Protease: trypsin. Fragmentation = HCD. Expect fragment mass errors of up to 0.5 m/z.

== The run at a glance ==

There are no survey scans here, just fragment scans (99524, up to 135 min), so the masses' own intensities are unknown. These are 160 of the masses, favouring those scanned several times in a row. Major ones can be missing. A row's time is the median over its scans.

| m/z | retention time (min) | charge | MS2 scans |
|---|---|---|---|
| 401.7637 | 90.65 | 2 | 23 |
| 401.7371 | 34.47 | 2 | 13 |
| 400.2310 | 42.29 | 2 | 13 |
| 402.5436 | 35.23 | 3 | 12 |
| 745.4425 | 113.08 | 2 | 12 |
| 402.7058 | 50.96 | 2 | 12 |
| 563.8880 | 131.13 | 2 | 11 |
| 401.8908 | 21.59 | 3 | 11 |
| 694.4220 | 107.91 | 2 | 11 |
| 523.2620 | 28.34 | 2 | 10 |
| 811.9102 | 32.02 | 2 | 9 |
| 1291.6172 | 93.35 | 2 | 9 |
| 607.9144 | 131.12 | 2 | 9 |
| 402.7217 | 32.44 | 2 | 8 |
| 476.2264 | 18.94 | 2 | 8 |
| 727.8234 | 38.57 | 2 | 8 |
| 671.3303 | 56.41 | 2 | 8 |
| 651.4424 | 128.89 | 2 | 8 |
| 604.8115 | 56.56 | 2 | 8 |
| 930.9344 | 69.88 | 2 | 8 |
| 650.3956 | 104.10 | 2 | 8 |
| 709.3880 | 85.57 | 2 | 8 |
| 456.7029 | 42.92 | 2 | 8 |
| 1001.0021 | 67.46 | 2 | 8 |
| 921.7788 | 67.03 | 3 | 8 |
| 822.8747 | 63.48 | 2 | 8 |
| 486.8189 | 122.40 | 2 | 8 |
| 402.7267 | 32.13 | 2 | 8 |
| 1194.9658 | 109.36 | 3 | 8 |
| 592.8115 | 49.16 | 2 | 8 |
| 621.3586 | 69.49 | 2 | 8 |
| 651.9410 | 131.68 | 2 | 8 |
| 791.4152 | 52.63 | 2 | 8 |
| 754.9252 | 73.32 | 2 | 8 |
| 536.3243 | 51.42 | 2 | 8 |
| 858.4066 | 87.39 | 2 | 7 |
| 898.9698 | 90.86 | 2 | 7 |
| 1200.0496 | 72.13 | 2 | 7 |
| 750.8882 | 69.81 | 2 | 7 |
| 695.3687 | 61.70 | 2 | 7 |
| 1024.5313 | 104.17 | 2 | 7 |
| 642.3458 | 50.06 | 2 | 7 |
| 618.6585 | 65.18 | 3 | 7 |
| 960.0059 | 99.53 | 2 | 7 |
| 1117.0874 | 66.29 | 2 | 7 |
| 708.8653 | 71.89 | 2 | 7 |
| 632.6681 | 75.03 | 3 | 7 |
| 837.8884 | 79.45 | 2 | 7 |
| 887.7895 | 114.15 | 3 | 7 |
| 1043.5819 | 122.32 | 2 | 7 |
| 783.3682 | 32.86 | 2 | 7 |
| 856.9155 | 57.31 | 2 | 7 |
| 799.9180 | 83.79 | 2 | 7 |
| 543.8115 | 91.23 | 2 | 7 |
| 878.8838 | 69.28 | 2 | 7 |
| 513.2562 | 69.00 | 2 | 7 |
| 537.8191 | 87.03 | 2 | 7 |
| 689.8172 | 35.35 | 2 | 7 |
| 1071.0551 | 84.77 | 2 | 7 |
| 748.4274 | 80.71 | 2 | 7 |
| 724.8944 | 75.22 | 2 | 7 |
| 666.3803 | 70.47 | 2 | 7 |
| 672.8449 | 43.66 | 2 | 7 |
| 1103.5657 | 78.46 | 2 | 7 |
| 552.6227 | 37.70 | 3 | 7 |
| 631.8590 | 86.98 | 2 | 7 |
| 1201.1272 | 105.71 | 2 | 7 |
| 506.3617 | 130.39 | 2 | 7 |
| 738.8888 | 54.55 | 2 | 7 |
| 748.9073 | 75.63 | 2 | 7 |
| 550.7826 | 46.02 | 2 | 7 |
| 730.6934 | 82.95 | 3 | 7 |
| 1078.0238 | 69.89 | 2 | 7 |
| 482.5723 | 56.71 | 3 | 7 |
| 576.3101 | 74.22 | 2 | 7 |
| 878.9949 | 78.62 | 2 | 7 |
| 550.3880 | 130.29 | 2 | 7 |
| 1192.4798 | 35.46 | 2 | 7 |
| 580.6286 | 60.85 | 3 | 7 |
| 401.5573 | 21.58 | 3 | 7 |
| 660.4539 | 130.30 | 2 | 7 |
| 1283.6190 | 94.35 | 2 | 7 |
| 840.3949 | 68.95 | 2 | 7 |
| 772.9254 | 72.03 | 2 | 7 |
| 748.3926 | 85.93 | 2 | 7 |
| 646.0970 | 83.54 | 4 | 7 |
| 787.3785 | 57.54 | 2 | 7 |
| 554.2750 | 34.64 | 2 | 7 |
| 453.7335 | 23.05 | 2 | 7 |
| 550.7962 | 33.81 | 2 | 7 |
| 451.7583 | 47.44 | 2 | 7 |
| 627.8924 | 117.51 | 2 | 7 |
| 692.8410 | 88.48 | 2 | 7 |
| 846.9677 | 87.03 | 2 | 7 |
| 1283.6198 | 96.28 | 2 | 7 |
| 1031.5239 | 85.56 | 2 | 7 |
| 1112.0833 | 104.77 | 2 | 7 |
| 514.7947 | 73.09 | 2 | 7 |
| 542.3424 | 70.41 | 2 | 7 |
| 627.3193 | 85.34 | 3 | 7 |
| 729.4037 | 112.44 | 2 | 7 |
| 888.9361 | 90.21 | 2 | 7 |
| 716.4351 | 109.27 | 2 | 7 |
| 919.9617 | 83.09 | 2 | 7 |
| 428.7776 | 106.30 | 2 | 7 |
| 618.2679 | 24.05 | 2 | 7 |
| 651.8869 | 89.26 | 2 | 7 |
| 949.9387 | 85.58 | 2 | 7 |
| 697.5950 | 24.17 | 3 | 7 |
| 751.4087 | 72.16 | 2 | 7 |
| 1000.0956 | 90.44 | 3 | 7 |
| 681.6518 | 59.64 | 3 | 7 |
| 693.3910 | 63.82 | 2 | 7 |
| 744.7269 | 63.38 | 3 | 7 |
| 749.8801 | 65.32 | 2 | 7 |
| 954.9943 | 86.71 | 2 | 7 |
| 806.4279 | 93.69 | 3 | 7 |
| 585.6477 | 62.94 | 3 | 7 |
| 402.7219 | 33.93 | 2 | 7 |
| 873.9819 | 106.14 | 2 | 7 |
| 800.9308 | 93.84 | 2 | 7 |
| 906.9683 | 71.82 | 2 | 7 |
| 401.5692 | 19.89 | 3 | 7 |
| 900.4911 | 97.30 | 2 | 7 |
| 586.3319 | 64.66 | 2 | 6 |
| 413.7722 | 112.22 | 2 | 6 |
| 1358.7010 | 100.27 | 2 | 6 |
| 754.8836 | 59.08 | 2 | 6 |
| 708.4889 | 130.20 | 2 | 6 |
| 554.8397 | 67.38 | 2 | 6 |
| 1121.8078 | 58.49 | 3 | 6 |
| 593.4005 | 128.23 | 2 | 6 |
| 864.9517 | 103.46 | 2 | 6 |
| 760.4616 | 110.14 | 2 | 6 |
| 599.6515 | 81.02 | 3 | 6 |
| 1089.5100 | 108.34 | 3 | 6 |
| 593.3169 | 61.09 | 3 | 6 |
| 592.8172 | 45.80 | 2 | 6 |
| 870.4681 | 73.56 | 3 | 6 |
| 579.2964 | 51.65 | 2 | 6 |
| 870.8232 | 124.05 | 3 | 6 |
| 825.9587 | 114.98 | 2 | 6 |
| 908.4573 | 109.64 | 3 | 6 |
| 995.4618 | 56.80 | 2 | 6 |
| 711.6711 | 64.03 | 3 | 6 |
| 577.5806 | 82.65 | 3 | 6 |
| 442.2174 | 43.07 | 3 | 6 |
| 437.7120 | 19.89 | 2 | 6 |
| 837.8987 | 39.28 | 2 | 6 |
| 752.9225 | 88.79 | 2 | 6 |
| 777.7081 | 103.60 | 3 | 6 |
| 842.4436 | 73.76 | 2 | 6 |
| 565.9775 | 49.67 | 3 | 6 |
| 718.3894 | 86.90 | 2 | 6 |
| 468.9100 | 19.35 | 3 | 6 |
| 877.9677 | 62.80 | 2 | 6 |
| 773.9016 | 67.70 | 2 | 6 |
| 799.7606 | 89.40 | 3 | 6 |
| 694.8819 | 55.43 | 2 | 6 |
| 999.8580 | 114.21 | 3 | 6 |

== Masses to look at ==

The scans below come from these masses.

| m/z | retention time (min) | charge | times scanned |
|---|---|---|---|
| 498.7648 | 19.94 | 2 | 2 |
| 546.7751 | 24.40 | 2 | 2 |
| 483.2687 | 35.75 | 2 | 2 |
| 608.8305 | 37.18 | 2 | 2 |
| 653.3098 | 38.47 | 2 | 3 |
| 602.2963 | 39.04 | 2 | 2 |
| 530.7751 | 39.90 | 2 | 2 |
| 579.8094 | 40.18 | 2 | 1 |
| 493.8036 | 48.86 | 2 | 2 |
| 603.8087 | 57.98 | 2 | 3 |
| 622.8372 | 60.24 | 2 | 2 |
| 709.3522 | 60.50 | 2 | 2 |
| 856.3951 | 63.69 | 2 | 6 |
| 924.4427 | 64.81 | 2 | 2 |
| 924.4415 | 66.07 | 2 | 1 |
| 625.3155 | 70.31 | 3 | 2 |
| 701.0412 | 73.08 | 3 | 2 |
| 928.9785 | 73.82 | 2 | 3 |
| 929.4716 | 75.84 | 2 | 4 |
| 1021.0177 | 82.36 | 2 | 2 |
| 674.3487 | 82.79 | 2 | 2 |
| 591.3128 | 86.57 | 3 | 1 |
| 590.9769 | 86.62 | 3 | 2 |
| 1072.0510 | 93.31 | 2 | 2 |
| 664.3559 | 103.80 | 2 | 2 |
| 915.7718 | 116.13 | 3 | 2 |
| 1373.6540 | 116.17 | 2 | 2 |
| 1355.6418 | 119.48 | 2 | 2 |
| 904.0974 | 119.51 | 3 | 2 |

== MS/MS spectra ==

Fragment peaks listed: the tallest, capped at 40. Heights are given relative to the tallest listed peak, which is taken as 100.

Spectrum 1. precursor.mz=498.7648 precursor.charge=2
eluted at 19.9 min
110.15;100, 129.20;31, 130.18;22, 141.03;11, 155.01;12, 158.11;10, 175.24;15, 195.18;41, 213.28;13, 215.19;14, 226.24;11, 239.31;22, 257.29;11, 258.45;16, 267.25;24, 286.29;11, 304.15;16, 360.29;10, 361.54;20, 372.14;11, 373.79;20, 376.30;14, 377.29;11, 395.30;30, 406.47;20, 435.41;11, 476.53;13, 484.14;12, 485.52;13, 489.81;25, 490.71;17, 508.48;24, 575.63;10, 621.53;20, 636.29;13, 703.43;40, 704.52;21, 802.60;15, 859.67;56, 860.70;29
Assignments:
* 175.24 = y1+ +R
* 361.54 = y3+ +SV
* 476.53 = y4+ +D
* 575.63 = y5+ +V
* 703.43 = y6+ +Q
* 802.60 = y7+ +V
* 859.67 = y8+ +G
* 195.18 = b2+ +HG
* 636.29 = b6+
* 257.29 = y2-NH3+
* 489.81 = precursor-H2O++
* 704.52 = y6+ 13C
* 860.70 = y8+ 13C
Candidates, best first:
1) HGVQVDSVR (prob. 99%)

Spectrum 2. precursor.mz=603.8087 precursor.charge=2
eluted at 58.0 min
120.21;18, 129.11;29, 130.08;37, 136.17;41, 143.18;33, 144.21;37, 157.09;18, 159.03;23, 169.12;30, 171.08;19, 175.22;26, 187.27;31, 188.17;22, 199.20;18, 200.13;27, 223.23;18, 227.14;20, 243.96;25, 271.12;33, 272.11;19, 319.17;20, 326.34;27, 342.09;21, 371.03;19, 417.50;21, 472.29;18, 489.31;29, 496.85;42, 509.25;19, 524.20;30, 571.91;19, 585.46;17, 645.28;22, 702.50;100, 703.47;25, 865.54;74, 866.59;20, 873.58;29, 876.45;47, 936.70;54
Assignments:
* 175.22 = y1+ +R
* 417.50 = y3+ +LE
* 645.28 = y5+ +LD
* 702.50 = y6+ +G
* 865.54 = y7+ +Y
* 936.70 = y8+ +A
* 143.18 = b2+ +AA
* 271.12 = b3+ +Q
* 342.09 = b4+ +A
* 157.09 = y1-H2O+
* 136.17 = immonium Y
* 703.47 = y6+ 13C
* 866.59 = y7+ 13C
Candidates, best first:
1) AAQAYGLDLER (prob. 99%)

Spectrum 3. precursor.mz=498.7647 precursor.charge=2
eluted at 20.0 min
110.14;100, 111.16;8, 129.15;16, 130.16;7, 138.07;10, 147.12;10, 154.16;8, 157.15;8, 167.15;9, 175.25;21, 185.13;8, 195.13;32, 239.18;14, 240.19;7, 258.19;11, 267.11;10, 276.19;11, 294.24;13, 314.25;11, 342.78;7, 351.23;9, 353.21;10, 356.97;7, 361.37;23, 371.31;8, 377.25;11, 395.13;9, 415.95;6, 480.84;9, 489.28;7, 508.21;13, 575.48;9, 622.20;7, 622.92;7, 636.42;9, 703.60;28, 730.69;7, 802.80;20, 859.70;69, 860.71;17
The same precursor as scan 1 and at about the same time. Recurring here: that scan's b2+, b6+, y1+, y3+, y5+, y6+, y7+ and y8+.
Assignments:
* 175.25 = y1+ +R
* 361.37 = y3+ +SV
* 575.48 = y5+ +VD
* 703.60 = y6+ +Q
* 802.80 = y7+ +V
* 859.70 = y8+ +G
* 195.13 = b2+ +HG
* 294.24 = b3+ +V
* 636.42 = b6+ +QVD
* 157.15 = y1-H2O+
* 276.19 = b3-H2O+
* 167.15 = a2+
* 860.71 = y8+ 13C
Candidates, best first:
1) HGVQVDSVR (prob. 99%)

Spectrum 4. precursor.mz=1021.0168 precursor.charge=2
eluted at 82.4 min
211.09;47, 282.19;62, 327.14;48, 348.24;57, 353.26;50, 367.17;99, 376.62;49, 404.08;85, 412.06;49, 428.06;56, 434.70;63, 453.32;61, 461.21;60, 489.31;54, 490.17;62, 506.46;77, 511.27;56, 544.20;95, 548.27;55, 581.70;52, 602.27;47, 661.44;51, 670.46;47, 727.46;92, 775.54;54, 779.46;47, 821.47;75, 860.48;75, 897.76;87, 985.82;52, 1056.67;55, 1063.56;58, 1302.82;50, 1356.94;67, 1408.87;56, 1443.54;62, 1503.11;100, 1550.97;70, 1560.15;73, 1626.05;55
Assignments:
* 506.46 = y4+
* 860.48 = y8+
* 985.82 = y19++
* 282.19 = b3+ +API
Candidates, best first:
1) APIVGTFYSASSPDAAPYVK (prob. 90%)

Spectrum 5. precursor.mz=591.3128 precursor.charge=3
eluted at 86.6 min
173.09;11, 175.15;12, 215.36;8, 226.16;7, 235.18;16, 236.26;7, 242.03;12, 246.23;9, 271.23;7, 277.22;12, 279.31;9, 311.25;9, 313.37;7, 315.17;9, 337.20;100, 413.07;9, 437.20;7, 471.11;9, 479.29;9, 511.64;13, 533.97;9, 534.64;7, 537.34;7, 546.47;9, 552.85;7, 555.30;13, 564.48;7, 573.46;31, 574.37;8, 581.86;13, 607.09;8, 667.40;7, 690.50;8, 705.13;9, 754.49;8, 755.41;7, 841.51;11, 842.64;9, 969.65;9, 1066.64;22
Assignments:
* 175.15 = y1+ +R
* 667.40 = y5+
* 754.49 = y6+ +S
* 841.51 = y7+ +S
* 969.65 = y9+ +GA
* 1066.64 = y10+ +P
* 533.97 = y10++
* 552.85 = b11++
* 271.23 = y2-NH3+
* 437.20 = b4-H2O+
* 564.48 = a5+
Candidates, best first:
1) LPFPHIPGASSYDTLR selected as M+1 (prob. 75%)

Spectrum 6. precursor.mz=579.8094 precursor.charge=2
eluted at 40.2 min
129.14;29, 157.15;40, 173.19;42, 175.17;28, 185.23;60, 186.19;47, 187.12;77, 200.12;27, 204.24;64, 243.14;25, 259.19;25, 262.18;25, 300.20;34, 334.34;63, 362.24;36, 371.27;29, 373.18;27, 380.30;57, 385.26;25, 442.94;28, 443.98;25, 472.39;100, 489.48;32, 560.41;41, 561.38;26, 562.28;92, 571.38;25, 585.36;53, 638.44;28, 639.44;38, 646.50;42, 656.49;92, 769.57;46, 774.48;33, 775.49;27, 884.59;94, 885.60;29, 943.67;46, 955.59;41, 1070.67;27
Assignments:
* 204.24 = y2+ +NA
* 371.27 = b3+ +KQN
* 472.39 = b4+ +T
* 585.36 = b5+ +L
* 656.49 = b6+ +A
* 769.57 = b7+ +L
* 385.26 = b7++
* 884.59 = b8+ +D
* 442.94 = b8++
* 955.59 = b9+ +A
* 373.18 = y4-NH3+
* 638.44 = b6-H2O+
* 639.44 = b6-NH3+
* 885.60 = b8+ 13C
Candidates, best first:
1) KQNTLALDANA (prob. 99%)

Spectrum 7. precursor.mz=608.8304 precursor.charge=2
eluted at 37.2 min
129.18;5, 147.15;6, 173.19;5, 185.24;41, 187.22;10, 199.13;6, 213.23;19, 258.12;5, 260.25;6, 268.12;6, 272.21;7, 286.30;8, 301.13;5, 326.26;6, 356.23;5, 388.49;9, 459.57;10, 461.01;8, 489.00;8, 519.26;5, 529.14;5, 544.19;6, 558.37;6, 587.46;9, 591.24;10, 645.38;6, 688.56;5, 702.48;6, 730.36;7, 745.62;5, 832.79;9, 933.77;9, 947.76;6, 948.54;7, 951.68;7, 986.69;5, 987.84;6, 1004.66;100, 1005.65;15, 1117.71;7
Assignments:
* 147.15 = y1+ +K
* 388.49 = y3+ +LQ
* 459.57 = y4+ +A
* 587.46 = y5+ +Q
* 688.56 = y6+ +T
* 745.62 = y7+ +G
* 832.79 = y8+ +S
* 947.76 = y9+ +D
* 1004.66 = y10+ +G
* 1117.71 = y11+ +L
* 213.23 = b2+ +VL
* 129.18 = y1-H2O+
* 258.12 = y2-NH3+
* 986.69 = y10-H2O+
* 185.24 = a2+
* 1005.65 = y10+ 13C
Candidates, best first:
1) VLGDSGTQALQK (prob. 99%)

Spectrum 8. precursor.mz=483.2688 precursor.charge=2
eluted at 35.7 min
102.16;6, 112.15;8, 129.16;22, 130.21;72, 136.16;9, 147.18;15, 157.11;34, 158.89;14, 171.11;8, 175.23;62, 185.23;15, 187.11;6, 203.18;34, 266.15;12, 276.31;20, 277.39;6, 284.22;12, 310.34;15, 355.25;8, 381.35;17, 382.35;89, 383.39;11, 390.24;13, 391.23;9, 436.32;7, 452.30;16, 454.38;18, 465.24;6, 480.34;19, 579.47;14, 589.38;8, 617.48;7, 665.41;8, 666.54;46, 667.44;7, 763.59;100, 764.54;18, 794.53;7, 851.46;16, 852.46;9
Assignments:
* 147.18 = y1+ +K
* 310.34 = y2+ +Y
* 381.35 = y3+ +A
* 480.34 = y4+ +V
* 579.47 = y5+ +V
* 666.54 = y6+ +S
* 763.59 = y7+ +P
* 382.35 = y7++
* 203.18 = b2+ +TT
* 129.16 = y1-H2O+
* 130.21 = y1-NH3+
* 185.23 = b2-H2O+
* 175.23 = a2+
* 136.16 = immonium Y
* 667.44 = y6+ 13C
* 764.54 = y7+ 13C
Candidates, best first:
1) TTPSVVAYK (prob. 99%)

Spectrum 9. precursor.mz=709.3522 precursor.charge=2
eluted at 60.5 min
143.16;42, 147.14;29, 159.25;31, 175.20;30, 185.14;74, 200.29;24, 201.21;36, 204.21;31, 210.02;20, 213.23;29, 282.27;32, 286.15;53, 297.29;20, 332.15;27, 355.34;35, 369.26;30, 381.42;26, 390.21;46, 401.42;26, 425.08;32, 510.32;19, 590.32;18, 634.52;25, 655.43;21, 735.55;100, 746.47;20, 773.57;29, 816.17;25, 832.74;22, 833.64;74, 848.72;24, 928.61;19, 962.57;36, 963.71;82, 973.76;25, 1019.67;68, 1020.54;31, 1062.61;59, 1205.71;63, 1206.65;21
Assignments:
* 147.14 = y1+ +K
* 204.21 = y2+ +G
* 390.21 = y3+ +W
* 590.32 = y5+ +EA
* 833.64 = y7+ +DQ
* 962.57 = y8+ +E
* 1019.67 = y9+ +G
* 510.32 = y9++
* 1205.71 = y11+ +SV
* 213.23 = b2+ +VL
* 282.27 = b3-H2O+
* 381.42 = b4-H2O+
* 185.14 = a2+
* 159.25 = immonium W
* 1020.54 = y9+ 13C
* 1206.65 = y11+ 13C
Candidates, best first:
1) VLSVGEDQEAWGK (prob. 99%)

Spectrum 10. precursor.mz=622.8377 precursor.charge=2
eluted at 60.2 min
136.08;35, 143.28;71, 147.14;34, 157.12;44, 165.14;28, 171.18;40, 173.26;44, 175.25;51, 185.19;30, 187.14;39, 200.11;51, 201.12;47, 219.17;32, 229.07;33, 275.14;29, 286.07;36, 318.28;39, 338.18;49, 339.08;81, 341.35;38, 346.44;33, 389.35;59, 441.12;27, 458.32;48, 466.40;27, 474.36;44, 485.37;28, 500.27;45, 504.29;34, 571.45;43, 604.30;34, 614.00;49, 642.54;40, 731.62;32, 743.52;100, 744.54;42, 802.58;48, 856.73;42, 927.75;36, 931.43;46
Assignments:
* 175.25 = y1+ +R
* 458.32 = y4+ +APD
* 571.45 = y5+ +L
* 642.54 = y6+ +A
* 743.52 = y7+ +T
* 856.73 = y8+ +L
* 927.75 = y9+ +A
* 171.18 = b2+ +AV
* 318.28 = b3+ +M[+15.9949]
* 389.35 = b4+ +A
* 485.37 = b5-NH3+
* 143.28 = a2+
* 614.00 = precursor-H2O++
* 744.54 = y7+ 13C
Candidates, best first:
1) AVM[+15.9949]ALTALAPDR (prob. 99%)

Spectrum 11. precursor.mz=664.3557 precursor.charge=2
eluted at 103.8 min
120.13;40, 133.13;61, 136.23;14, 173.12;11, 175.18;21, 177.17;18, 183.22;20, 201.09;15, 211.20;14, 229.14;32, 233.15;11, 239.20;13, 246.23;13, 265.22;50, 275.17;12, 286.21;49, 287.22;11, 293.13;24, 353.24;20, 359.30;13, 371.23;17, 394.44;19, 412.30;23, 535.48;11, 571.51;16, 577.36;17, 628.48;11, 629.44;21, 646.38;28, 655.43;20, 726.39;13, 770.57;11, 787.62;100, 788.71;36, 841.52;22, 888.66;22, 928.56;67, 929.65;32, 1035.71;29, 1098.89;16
Assignments:
* 175.18 = y1+ +R
* 246.23 = y2+ +A
* 359.30 = y3+ +L
* 577.36 = y5+ +FA
* 787.62 = y7+ +PI
* 394.44 = y7++
* 888.66 = y8+ +T
* 1035.71 = y9+ +F
* 293.13 = b2+ +EY
* 229.14 = y2-NH3+
* 770.57 = y7-NH3+
* 275.17 = b2-H2O+
* 265.22 = a2+
* 412.30 = a3+ or y4-H2O+
* 655.43 = precursor-H2O++
* 120.13 = immonium F
* 136.23 = immonium Y
* 788.71 = y7+ 13C
Candidates, best first:
1) EYFTPIFALAR (prob. 99%)

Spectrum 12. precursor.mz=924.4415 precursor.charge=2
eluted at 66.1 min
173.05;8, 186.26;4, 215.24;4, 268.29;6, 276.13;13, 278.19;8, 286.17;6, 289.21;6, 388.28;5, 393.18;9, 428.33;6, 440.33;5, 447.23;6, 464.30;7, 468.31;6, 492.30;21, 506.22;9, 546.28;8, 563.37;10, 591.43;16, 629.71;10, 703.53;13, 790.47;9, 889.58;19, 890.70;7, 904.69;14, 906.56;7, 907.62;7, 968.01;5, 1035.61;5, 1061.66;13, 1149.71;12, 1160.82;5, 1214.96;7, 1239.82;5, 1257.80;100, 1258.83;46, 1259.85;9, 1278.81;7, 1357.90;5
Assignments:
* 276.13 = y2+ +TR
* 506.22 = y4+ +DD
* 889.58 = y8+
* 1061.66 = y10+ +GD
* 1160.82 = y11+ +V
* 1257.80 = y12+ +P
* 629.71 = y12++
* 215.24 = b2+ +VD
* 492.30 = b4+ +YN
* 591.43 = b5+ +V
* 1214.96 = b12+
* 1239.82 = y12-H2O+
* 464.30 = a4+
* 563.37 = a5+
* 890.70 = y8+ 13C
* 1258.83 = y12+ 13C
Candidates, best first:
1) VDYNVPVGDGVVQDDTR (prob. 99%)

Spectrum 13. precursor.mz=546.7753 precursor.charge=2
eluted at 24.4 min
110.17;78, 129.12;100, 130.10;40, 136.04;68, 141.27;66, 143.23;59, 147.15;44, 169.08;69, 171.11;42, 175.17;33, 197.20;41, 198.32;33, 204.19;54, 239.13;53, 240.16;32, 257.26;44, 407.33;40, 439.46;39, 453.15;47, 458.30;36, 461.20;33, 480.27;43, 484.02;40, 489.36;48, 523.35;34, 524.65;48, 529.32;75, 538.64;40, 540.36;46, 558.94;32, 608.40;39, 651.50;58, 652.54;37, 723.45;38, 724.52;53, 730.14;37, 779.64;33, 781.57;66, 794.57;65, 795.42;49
Assignments:
* 175.17 = y1+ +R
* 489.36 = y5+
* 723.45 = y7+ +AY
* 794.57 = y8+ +A
* 171.11 = b2+ +AV
* 143.23 = a2+
* 136.04 = immonium Y
Candidates, best first:
1) AVQAAYAGGER (prob. 99%)

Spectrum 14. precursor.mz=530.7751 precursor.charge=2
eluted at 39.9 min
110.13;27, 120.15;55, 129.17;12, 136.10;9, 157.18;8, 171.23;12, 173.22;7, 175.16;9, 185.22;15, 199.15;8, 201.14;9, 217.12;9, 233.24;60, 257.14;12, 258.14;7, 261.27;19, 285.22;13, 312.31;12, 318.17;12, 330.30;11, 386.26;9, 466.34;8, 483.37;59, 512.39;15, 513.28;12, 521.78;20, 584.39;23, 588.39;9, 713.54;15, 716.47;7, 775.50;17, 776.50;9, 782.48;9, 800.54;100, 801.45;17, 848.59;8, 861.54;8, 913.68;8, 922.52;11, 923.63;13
Assignments:
* 175.16 = y1+ +R
* 386.26 = y4+ +GPG
* 483.37 = y5+ +P
* 584.39 = y6+ +T
* 713.54 = y7+ +E
* 800.54 = y8+ +S
* 913.68 = y9+ +L
* 261.27 = b2+ +FL
* 157.18 = y1-H2O+
* 312.31 = y3-NH3+
* 466.34 = y5-NH3+
* 782.48 = y8-H2O+
* 330.30 = b3-H2O+
* 233.24 = a2+
* 521.78 = precursor-H2O++
* 801.45 = y8+ 13C
Candidates, best first:
1) FLSETPGPGR (prob. 99%)

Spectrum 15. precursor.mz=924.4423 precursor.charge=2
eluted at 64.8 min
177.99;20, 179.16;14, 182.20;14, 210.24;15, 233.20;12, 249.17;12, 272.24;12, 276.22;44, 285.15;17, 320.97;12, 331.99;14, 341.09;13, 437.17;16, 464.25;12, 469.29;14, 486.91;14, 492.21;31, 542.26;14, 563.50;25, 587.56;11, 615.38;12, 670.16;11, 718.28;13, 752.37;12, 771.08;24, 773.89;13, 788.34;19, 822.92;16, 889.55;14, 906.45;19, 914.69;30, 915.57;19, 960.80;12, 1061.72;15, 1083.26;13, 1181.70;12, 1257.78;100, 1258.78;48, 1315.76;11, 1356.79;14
Same precursor as scan 12. The peaks in common include scan 12's b4+, y2+, y8+, y10+ and y12+.
Assignments:
* 276.22 = y2+ +TR
* 889.55 = y8+
* 1061.72 = y10+ +GD
* 1257.78 = y12+ +PV
* 1356.79 = y13+ +V
* 492.21 = b4+
* 464.25 = a4+
* 563.50 = a5+
* 1258.78 = y12+ 13C
Candidates, best first:
1) VDYNVPVGDGVVQDDTR (prob. 90%)

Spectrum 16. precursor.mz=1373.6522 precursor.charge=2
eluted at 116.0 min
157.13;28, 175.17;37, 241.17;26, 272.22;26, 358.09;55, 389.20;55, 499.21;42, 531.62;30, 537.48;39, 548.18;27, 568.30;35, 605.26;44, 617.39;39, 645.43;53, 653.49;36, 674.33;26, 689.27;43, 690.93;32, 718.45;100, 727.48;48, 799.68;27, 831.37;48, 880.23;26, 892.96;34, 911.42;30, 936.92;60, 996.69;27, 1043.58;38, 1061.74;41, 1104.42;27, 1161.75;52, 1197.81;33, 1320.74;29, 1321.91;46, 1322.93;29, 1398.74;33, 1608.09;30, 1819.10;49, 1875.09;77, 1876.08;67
Assignments:
* 175.17 = y1+ +R
* 617.39 = y5+
* 718.45 = y6+ +T
* 831.37 = y7+ +L
* 1061.74 = y9+ +ET
* 1321.91 = y11+ +FI
* 1875.09 = y18+
* 157.13 = y1-H2O+
* 272.22 = y2-NH3+
* 1043.58 = y9-H2O+
* 241.17 = b2-NH3+
* 911.42 = b8-NH3+
* 1322.93 = y11+ 13C
* 1876.08 = y18+ 13C
Candidates, best first:
1) EQTYEGYGPGGTAIFIETLTDNVNR selected as M+1 (prob. 85%)

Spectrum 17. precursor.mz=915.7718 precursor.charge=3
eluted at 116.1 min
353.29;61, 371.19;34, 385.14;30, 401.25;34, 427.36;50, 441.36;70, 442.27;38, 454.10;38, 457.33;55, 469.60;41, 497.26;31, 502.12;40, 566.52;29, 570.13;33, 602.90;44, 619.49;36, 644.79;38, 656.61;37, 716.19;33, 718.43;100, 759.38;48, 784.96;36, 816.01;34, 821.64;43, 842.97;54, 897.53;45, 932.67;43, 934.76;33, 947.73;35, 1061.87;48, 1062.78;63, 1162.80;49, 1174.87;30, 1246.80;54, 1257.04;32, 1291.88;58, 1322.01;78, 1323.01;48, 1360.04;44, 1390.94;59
Assignments:
* 718.43 = y6+
* 932.67 = y8+ +TL
* 1061.87 = y9+ +E
* 1174.87 = y10+ +I
* 1322.01 = y11+ +F
* 656.61 = b13++
* 842.97 = b16++ +IFI
* 1323.01 = y11+ 13C
Candidates, best first:
1) EQTYEGYGPGGTAIFIETLTDNVNR (prob. 90%)

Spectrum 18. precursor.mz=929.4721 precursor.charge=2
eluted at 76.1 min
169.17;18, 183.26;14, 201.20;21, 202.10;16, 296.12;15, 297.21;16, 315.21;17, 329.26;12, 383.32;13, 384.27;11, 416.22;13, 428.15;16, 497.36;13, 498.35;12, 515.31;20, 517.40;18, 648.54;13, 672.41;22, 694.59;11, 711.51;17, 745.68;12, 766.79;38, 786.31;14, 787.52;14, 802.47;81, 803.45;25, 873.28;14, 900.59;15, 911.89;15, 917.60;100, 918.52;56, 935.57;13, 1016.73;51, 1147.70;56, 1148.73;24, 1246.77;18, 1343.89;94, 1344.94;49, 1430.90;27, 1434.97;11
Assignments:
* 329.26 = y3+ +PGR
* 416.22 = y4+ +S
* 517.40 = y5+ +T
* 745.68 = y7+ +VE
* 802.47 = y8+ +G
* 917.60 = y9+ +N[+0.9840]
* 1016.73 = y10+ +V
* 1147.70 = y11+ +M
* 1246.77 = y12+ +V
* 1343.89 = y13+ +P
* 672.41 = y13++
* 1430.90 = y14+ +S
* 873.28 = y17++ +SLN
* 201.20 = b2+ +LS
* 428.15 = b4+ +LN
* 515.31 = b5+ +S
* 711.51 = b7+ +PV
* 900.59 = y9-NH3+
* 183.26 = b2-H2O+
* 497.36 = b5-H2O+
* 694.59 = b7-NH3+
* 803.45 = y8+ 13C
* 918.52 = y9+ 13C
* 1148.73 = y11+ 13C
* 1344.94 = y13+ 13C
Candidates, best first:
1) LSLNSPVMVN[+0.9840]GVETSPGR (prob. 95%)

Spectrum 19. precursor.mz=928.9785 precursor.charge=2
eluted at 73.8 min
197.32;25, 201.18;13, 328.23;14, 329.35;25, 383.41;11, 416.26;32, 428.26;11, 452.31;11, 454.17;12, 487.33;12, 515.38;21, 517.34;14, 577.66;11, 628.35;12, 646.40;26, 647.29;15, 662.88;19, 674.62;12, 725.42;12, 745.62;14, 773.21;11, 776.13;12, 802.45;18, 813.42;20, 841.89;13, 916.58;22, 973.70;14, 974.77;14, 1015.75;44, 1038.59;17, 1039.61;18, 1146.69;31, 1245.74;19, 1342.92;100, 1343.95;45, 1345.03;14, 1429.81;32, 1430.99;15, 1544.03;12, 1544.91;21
Against scan 18, this peptide measures about 0.99 Da lighter. Shared peaks include that scan's b2+, b4+, b5+, y3+, y4+, y5+, y7+ and y8+.
Assignments:
* 329.35 = y3+ +PGR
* 416.26 = y4+ +S
* 517.34 = y5+ +T
* 646.40 = y6+ +E
* 745.62 = y7+ +V
* 802.45 = y8+ +G
* 916.58 = y9+ +N
* 1015.75 = y10+ +V
* 1146.69 = y11+ +M
* 1245.74 = y12+ +V
* 1342.92 = y13+ +P
* 1429.81 = y14+ +S
* 1544.03 = y15+ +N
* 201.18 = b2+ +LS
* 428.26 = b4+ +LN
* 515.38 = b5+ +S
* 628.35 = y6-H2O+
* 1038.59 = b10-NH3+
* 487.33 = a5+
* 1343.95 = y13+ 13C
* 1430.99 = y14+ 13C
Candidates, best first:
1) LSLNSPVMVNGVETSPGR (prob. 99%)

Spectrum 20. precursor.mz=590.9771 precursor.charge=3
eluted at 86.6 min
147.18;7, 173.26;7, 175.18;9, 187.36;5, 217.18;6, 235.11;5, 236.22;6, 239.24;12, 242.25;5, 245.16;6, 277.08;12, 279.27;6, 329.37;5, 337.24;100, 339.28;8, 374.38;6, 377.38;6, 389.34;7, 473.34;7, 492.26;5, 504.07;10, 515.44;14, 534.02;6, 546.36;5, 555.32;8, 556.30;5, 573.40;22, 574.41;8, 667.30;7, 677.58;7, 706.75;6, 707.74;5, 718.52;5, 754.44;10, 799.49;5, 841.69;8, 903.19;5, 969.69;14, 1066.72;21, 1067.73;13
Assignments:
* 175.18 = y1+ +R
* 389.34 = y3+ +TL
* 504.07 = y4+ +D
* 667.30 = y5+ +Y
* 754.44 = y6+ +S
* 841.69 = y7+ +S
* 969.69 = y9+ +GA
* 1066.72 = y10+ +P
* 534.02 = y10++
* 1067.73 = y10+ 13C
Candidates, best first:
1) LPFPHIPGASSYDTLR (prob. 99%)

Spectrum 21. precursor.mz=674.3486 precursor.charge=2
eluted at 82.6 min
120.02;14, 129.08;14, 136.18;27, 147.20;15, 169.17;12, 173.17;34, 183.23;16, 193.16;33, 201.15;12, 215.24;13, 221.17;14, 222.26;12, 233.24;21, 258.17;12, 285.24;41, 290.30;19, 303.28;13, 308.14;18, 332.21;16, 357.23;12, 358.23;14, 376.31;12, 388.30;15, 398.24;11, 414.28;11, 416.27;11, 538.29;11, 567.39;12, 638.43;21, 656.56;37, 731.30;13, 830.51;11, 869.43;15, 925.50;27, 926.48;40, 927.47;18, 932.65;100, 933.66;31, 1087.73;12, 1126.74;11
Assignments:
* 290.30 = y2+ +DR
* 932.65 = y8+
* 303.28 = b4+
* 416.27 = b5+ +I
* 285.24 = b4-H2O+
* 398.24 = b5-H2O+
* 388.30 = a5+
* 120.02 = immonium F
* 933.66 = y8+ 13C
Candidates, best first:
1) TGGSIPIVADFDR (prob. 90%)

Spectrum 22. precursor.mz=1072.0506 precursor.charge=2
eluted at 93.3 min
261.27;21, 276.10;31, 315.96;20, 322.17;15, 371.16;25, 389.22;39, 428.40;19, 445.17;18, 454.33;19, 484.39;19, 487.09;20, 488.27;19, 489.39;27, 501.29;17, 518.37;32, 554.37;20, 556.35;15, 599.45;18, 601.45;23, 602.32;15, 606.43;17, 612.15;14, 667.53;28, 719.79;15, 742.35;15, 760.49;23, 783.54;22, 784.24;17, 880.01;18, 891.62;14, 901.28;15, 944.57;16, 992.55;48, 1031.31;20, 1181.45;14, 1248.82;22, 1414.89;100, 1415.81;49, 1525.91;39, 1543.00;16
Assignments:
* 518.37 = y5+
* 760.49 = y7+ +EI
* 1414.89 = y13+
* 1543.00 = y14+ +Q
* 389.22 = b3+ +IFQ
* 601.45 = b5+ +VL
* 501.29 = y5-NH3+
* 371.16 = b3-H2O+
* 261.27 = y3+ or b2+
* 1415.81 = y13+ 13C
Candidates, best first:
1) IFQVLQPEEEAVEIQEGGK (prob. 90%)

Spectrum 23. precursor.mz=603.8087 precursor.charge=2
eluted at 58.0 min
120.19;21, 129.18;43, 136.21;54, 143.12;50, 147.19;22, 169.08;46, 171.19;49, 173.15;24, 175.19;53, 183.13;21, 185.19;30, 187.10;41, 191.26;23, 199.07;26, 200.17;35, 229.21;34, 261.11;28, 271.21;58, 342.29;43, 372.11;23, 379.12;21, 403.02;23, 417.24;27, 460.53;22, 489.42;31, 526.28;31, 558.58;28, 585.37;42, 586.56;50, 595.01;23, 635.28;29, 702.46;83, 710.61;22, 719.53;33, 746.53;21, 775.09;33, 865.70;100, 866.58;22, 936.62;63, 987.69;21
The same precursor as scan 2 and at about the same time. Recurring here: scan 2's b2+, b3+, b4+, y1+, y3+, y6+, y7+ and y8+.
Assignments:
* 175.19 = y1+ +R
* 417.24 = y3+ +LE
* 702.46 = y6+ +GLD
* 865.70 = y7+ +Y
* 936.62 = y8+ +A
* 143.12 = b2+ +AA
* 271.21 = b3+ +Q
* 342.29 = b4+ +A
* 595.01 = precursor-H2O++
* 136.21 = immonium Y
* 866.58 = y7+ 13C
Candidates, best first:
1) AAQAYGLDLER (prob. 99%)

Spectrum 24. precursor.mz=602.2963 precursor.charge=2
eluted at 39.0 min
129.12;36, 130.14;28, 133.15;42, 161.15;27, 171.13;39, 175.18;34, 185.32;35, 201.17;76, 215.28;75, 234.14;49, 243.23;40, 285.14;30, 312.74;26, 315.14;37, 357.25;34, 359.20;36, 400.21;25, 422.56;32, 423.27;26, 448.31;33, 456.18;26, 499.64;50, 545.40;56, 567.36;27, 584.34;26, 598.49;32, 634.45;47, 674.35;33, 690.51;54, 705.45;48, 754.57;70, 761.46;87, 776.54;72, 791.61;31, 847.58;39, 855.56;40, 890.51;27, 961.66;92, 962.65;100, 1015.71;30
Assignments:
* 448.31 = y4+
* 634.45 = y6+ +AD
* 705.45 = y7+ +A
* 776.54 = y8+ +A
* 847.58 = y9+ +A
* 962.65 = y10+ +D
* 129.12 = b2+ +AG
* 357.25 = b4+ +LD
* 400.21 = a5+
Candidates, best first:
1) AGLDAAAADDSVK (prob. 99%)

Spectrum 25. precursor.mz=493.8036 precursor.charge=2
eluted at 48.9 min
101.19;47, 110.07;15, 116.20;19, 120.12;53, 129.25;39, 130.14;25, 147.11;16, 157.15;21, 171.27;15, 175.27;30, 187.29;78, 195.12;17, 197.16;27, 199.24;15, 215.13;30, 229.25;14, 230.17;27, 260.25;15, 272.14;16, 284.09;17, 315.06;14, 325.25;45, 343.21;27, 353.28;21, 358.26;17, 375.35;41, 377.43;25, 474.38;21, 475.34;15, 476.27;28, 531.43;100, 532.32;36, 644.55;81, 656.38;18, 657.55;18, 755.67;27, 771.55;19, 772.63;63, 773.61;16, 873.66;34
Assignments:
* 175.27 = y1+ +R
* 375.35 = y3+ +TV
* 474.38 = y4+ +V
* 531.43 = y5+ +G
* 644.55 = y6+ +L
* 772.63 = y7+ +Q
* 873.66 = y8+ +T
* 215.13 = b2+ +LT
* 343.21 = b3+ +Q
* 157.15 = y1-H2O+
* 358.26 = y3-NH3+
* 197.16 = b2-H2O+
* 325.25 = b3-H2O+
* 187.29 = a2+
* 532.32 = y5+ 13C
* 773.61 = y7+ 13C
Candidates, best first:
1) LTQLGVTVR (prob. 99%)

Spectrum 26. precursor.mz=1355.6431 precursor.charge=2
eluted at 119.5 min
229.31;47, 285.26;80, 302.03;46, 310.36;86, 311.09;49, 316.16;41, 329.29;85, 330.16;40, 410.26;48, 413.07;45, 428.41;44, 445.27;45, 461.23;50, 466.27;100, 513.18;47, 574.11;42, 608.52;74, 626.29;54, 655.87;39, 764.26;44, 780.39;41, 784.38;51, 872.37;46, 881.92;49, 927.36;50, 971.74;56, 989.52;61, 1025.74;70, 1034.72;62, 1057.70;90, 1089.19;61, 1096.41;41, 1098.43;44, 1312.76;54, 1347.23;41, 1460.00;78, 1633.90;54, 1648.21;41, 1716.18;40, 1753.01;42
Assignments:
* 310.36 = y2+ +YK
* 1057.70 = y8+
* 1460.00 = y12+
* 329.29 = b3+ +INT
* 428.41 = b4+ +V
Candidates, best first:
1) INTVESPFAEYSSLDELFQETYK (prob. 60%)

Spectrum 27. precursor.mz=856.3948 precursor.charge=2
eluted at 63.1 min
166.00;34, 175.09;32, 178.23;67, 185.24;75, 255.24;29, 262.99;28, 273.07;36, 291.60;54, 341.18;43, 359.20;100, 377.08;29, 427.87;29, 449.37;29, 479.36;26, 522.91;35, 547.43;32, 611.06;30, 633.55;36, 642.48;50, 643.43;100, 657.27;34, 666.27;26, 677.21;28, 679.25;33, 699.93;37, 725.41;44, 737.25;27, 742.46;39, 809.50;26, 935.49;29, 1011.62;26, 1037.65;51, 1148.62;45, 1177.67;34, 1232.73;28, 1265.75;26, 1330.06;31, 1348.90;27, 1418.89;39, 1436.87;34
Assignments: nothing assigned
Candidates, best first: none found

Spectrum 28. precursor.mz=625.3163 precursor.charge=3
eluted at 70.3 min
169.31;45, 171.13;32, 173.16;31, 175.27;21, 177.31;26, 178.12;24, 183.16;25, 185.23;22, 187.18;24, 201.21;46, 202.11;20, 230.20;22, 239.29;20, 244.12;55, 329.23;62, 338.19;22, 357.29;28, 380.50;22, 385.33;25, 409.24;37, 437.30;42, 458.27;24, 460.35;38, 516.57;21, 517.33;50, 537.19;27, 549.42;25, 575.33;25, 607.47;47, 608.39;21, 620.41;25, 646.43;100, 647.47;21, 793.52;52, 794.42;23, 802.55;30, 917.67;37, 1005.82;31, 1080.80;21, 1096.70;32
Relative to scan 18, this peptide measures about 16.00 Da heavier. Shared peaks include that scan's b2+, y3+, y5+ and y8+.
Assignments:
* 175.27 = y1+ +R
* 329.23 = y3+ +PG
* 517.33 = y5+ +TS
* 646.43 = y6+ +E
* 802.55 = y8+ +GV
* 201.21 = b2+ +LS
* 537.19 = b10++
* 183.16 = b2-H2O+
* 173.16 = a2+
* 647.47 = y6+ 13C
Candidates, best first:
1) LSLNSPVM[+15.9949]VN[+0.9840]GVETSPGR (prob. 85%)

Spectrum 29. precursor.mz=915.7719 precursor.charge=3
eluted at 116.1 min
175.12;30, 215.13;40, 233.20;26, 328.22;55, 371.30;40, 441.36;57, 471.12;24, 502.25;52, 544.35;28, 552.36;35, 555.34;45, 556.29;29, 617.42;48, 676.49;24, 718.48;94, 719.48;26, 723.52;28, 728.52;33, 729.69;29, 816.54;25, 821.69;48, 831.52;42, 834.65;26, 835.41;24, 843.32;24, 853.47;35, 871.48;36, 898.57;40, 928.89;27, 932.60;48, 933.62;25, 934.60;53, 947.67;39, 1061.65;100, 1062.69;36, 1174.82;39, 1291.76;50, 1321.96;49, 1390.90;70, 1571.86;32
Same precursor as scan 17 and at about the same time. The peaks in common include that scan's b16++, y6+, y8+, y9+, y10+ and y11+.
Assignments:
* 175.12 = y1+ +R
* 502.25 = y4+ +NVN
* 617.42 = y5+ +D
* 718.48 = y6+ +T
* 831.52 = y7+ +L
* 932.60 = y8+ +T
* 1061.65 = y9+ +E
* 1174.82 = y10+ +I
* 1321.96 = y11+ +F
* 871.48 = b7+
* 1571.86 = b15+
* 843.32 = b16++ +I
* 371.30 = y3-NH3+
* 853.47 = b7-H2O+
* 898.57 = b17-H2O++
* 719.48 = y6+ 13C
* 933.62 = y8+ 13C
* 1062.69 = y9+ 13C
Candidates, best first:
1) EQTYEGYGPGGTAIFIETLTDNVNR (prob. 90%)

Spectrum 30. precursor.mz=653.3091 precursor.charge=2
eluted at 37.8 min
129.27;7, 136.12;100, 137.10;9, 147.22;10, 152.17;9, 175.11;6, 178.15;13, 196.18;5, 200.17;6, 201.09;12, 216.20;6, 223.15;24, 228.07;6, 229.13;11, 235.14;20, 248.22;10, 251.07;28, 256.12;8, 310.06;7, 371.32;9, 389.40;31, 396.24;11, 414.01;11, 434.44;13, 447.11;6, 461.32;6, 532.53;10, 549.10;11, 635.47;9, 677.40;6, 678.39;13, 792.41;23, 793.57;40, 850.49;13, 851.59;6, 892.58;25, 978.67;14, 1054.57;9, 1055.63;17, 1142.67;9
Assignments:
* 175.11 = y1+ +R
* 549.10 = y4+ +TLC[+57.0215]
* 678.39 = y5+ +E
* 793.57 = y6+ +D
* 850.49 = y7+ +G
* 978.67 = y8+ +Q
* 229.13 = b2+ +EV
* 310.06 = b3-H2O+
* 201.09 = a2+
* 851.59 = y7+ 13C
Candidates, best first:
1) EVVQGDETLC[+57.0215]R (prob. 99%)

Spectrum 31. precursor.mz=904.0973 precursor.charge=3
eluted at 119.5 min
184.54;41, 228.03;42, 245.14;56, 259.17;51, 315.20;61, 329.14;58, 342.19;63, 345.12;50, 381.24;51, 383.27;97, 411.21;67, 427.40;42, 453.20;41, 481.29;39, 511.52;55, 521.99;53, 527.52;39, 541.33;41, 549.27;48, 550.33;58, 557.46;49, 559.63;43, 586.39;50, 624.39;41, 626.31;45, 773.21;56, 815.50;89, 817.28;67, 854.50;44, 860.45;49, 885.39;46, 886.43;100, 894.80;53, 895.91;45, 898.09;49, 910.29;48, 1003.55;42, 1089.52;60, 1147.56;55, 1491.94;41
Assignments:
* 411.21 = y3+ +TYK
* 815.50 = y6+ +FQE
* 228.03 = b2+ +IN
* 329.14 = b3+ +T
* 557.46 = b5+ +VE
* 626.31 = b11++
* 898.09 = precursor-H2O+++
Candidates, best first:
1) INTVESPFAEYSSLDELFQETYK (prob. 90%)

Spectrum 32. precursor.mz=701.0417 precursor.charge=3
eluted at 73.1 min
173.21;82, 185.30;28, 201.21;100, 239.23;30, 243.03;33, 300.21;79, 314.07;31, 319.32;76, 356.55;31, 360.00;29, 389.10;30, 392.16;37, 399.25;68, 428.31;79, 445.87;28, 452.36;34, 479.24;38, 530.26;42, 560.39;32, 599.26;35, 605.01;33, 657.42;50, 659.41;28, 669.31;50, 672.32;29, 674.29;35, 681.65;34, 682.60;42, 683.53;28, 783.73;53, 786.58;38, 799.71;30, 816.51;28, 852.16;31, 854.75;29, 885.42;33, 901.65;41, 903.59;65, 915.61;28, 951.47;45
Assignments:
* 319.32 = y3+ +TAK
* 560.39 = y6+ +AVA
* 657.42 = y7+ +P
* 786.58 = y17++
* 852.16 = y18++ +M
* 901.65 = y19++ +V
* 951.47 = y20++ +V
* 201.21 = b2+ +SL
* 300.21 = b3+ +V
* 399.25 = b4+ +V
* 530.26 = b5+ +M
* 816.51 = b9+
* 915.61 = y9-H2O+
* 173.21 = a2+
* 672.32 = y21+++ or y14++
Candidates, best first:
1) SLVVMATGGTGGHIYPAVATAK (prob. 90%)

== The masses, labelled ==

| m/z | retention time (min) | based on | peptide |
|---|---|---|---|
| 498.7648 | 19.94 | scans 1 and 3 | HGVQVDSVR |
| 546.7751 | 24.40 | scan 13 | AVQAAYAGGER |
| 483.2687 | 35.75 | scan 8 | TTPSVVAYK |
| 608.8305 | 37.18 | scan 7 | VLGDSGTQALQK |
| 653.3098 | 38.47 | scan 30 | EVVQGDETLC[+57.0215]R |
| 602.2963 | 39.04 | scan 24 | AGLDAAAADDSVK |
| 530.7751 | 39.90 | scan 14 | FLSETPGPGR |
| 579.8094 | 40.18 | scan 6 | KQNTLALDANA |
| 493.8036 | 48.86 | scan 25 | LTQLGVTVR |
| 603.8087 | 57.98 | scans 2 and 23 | AAQAYGLDLER |
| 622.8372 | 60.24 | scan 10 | AVM[+15.9949]ALTALAPDR |
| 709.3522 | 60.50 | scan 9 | VLSVGEDQEAWGK |
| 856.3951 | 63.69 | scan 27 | unknown |
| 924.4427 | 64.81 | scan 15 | VDYNVPVGDGVVQDDTR |
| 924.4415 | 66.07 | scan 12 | VDYNVPVGDGVVQDDTR |
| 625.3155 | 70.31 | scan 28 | LSLNSPVM[+15.9949]VN[+0.9840]GVETSPGR |
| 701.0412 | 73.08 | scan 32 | SLVVMATGGTGGHIYPAVATAK |
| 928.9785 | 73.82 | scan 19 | LSLNSPVMVNGVETSPGR |
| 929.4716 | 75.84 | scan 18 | LSLNSPVMVN[+0.9840]GVETSPGR |
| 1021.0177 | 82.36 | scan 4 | APIVGTFYSASSPDAAPYVK |
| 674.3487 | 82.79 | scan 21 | TGGSIPIVADFDR |
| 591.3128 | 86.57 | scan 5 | LPFPHIPGASSYDTLR selected as M+1 (uncertain) |
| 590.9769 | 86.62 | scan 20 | LPFPHIPGASSYDTLR |
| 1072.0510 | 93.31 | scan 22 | IFQVLQPEEEAVEIQEGGK |
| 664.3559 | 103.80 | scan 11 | EYFTPIFALAR |
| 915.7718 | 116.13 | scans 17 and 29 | EQTYEGYGPGGTAIFIETLTDNVNR |
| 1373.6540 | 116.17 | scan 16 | EQTYEGYGPGGTAIFIETLTDNVNR selected as M+1 |
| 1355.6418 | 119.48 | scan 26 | INTVESPFAEYSSLDELFQETYK (uncertain) |
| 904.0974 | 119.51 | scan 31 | INTVESPFAEYSSLDELFQETYK |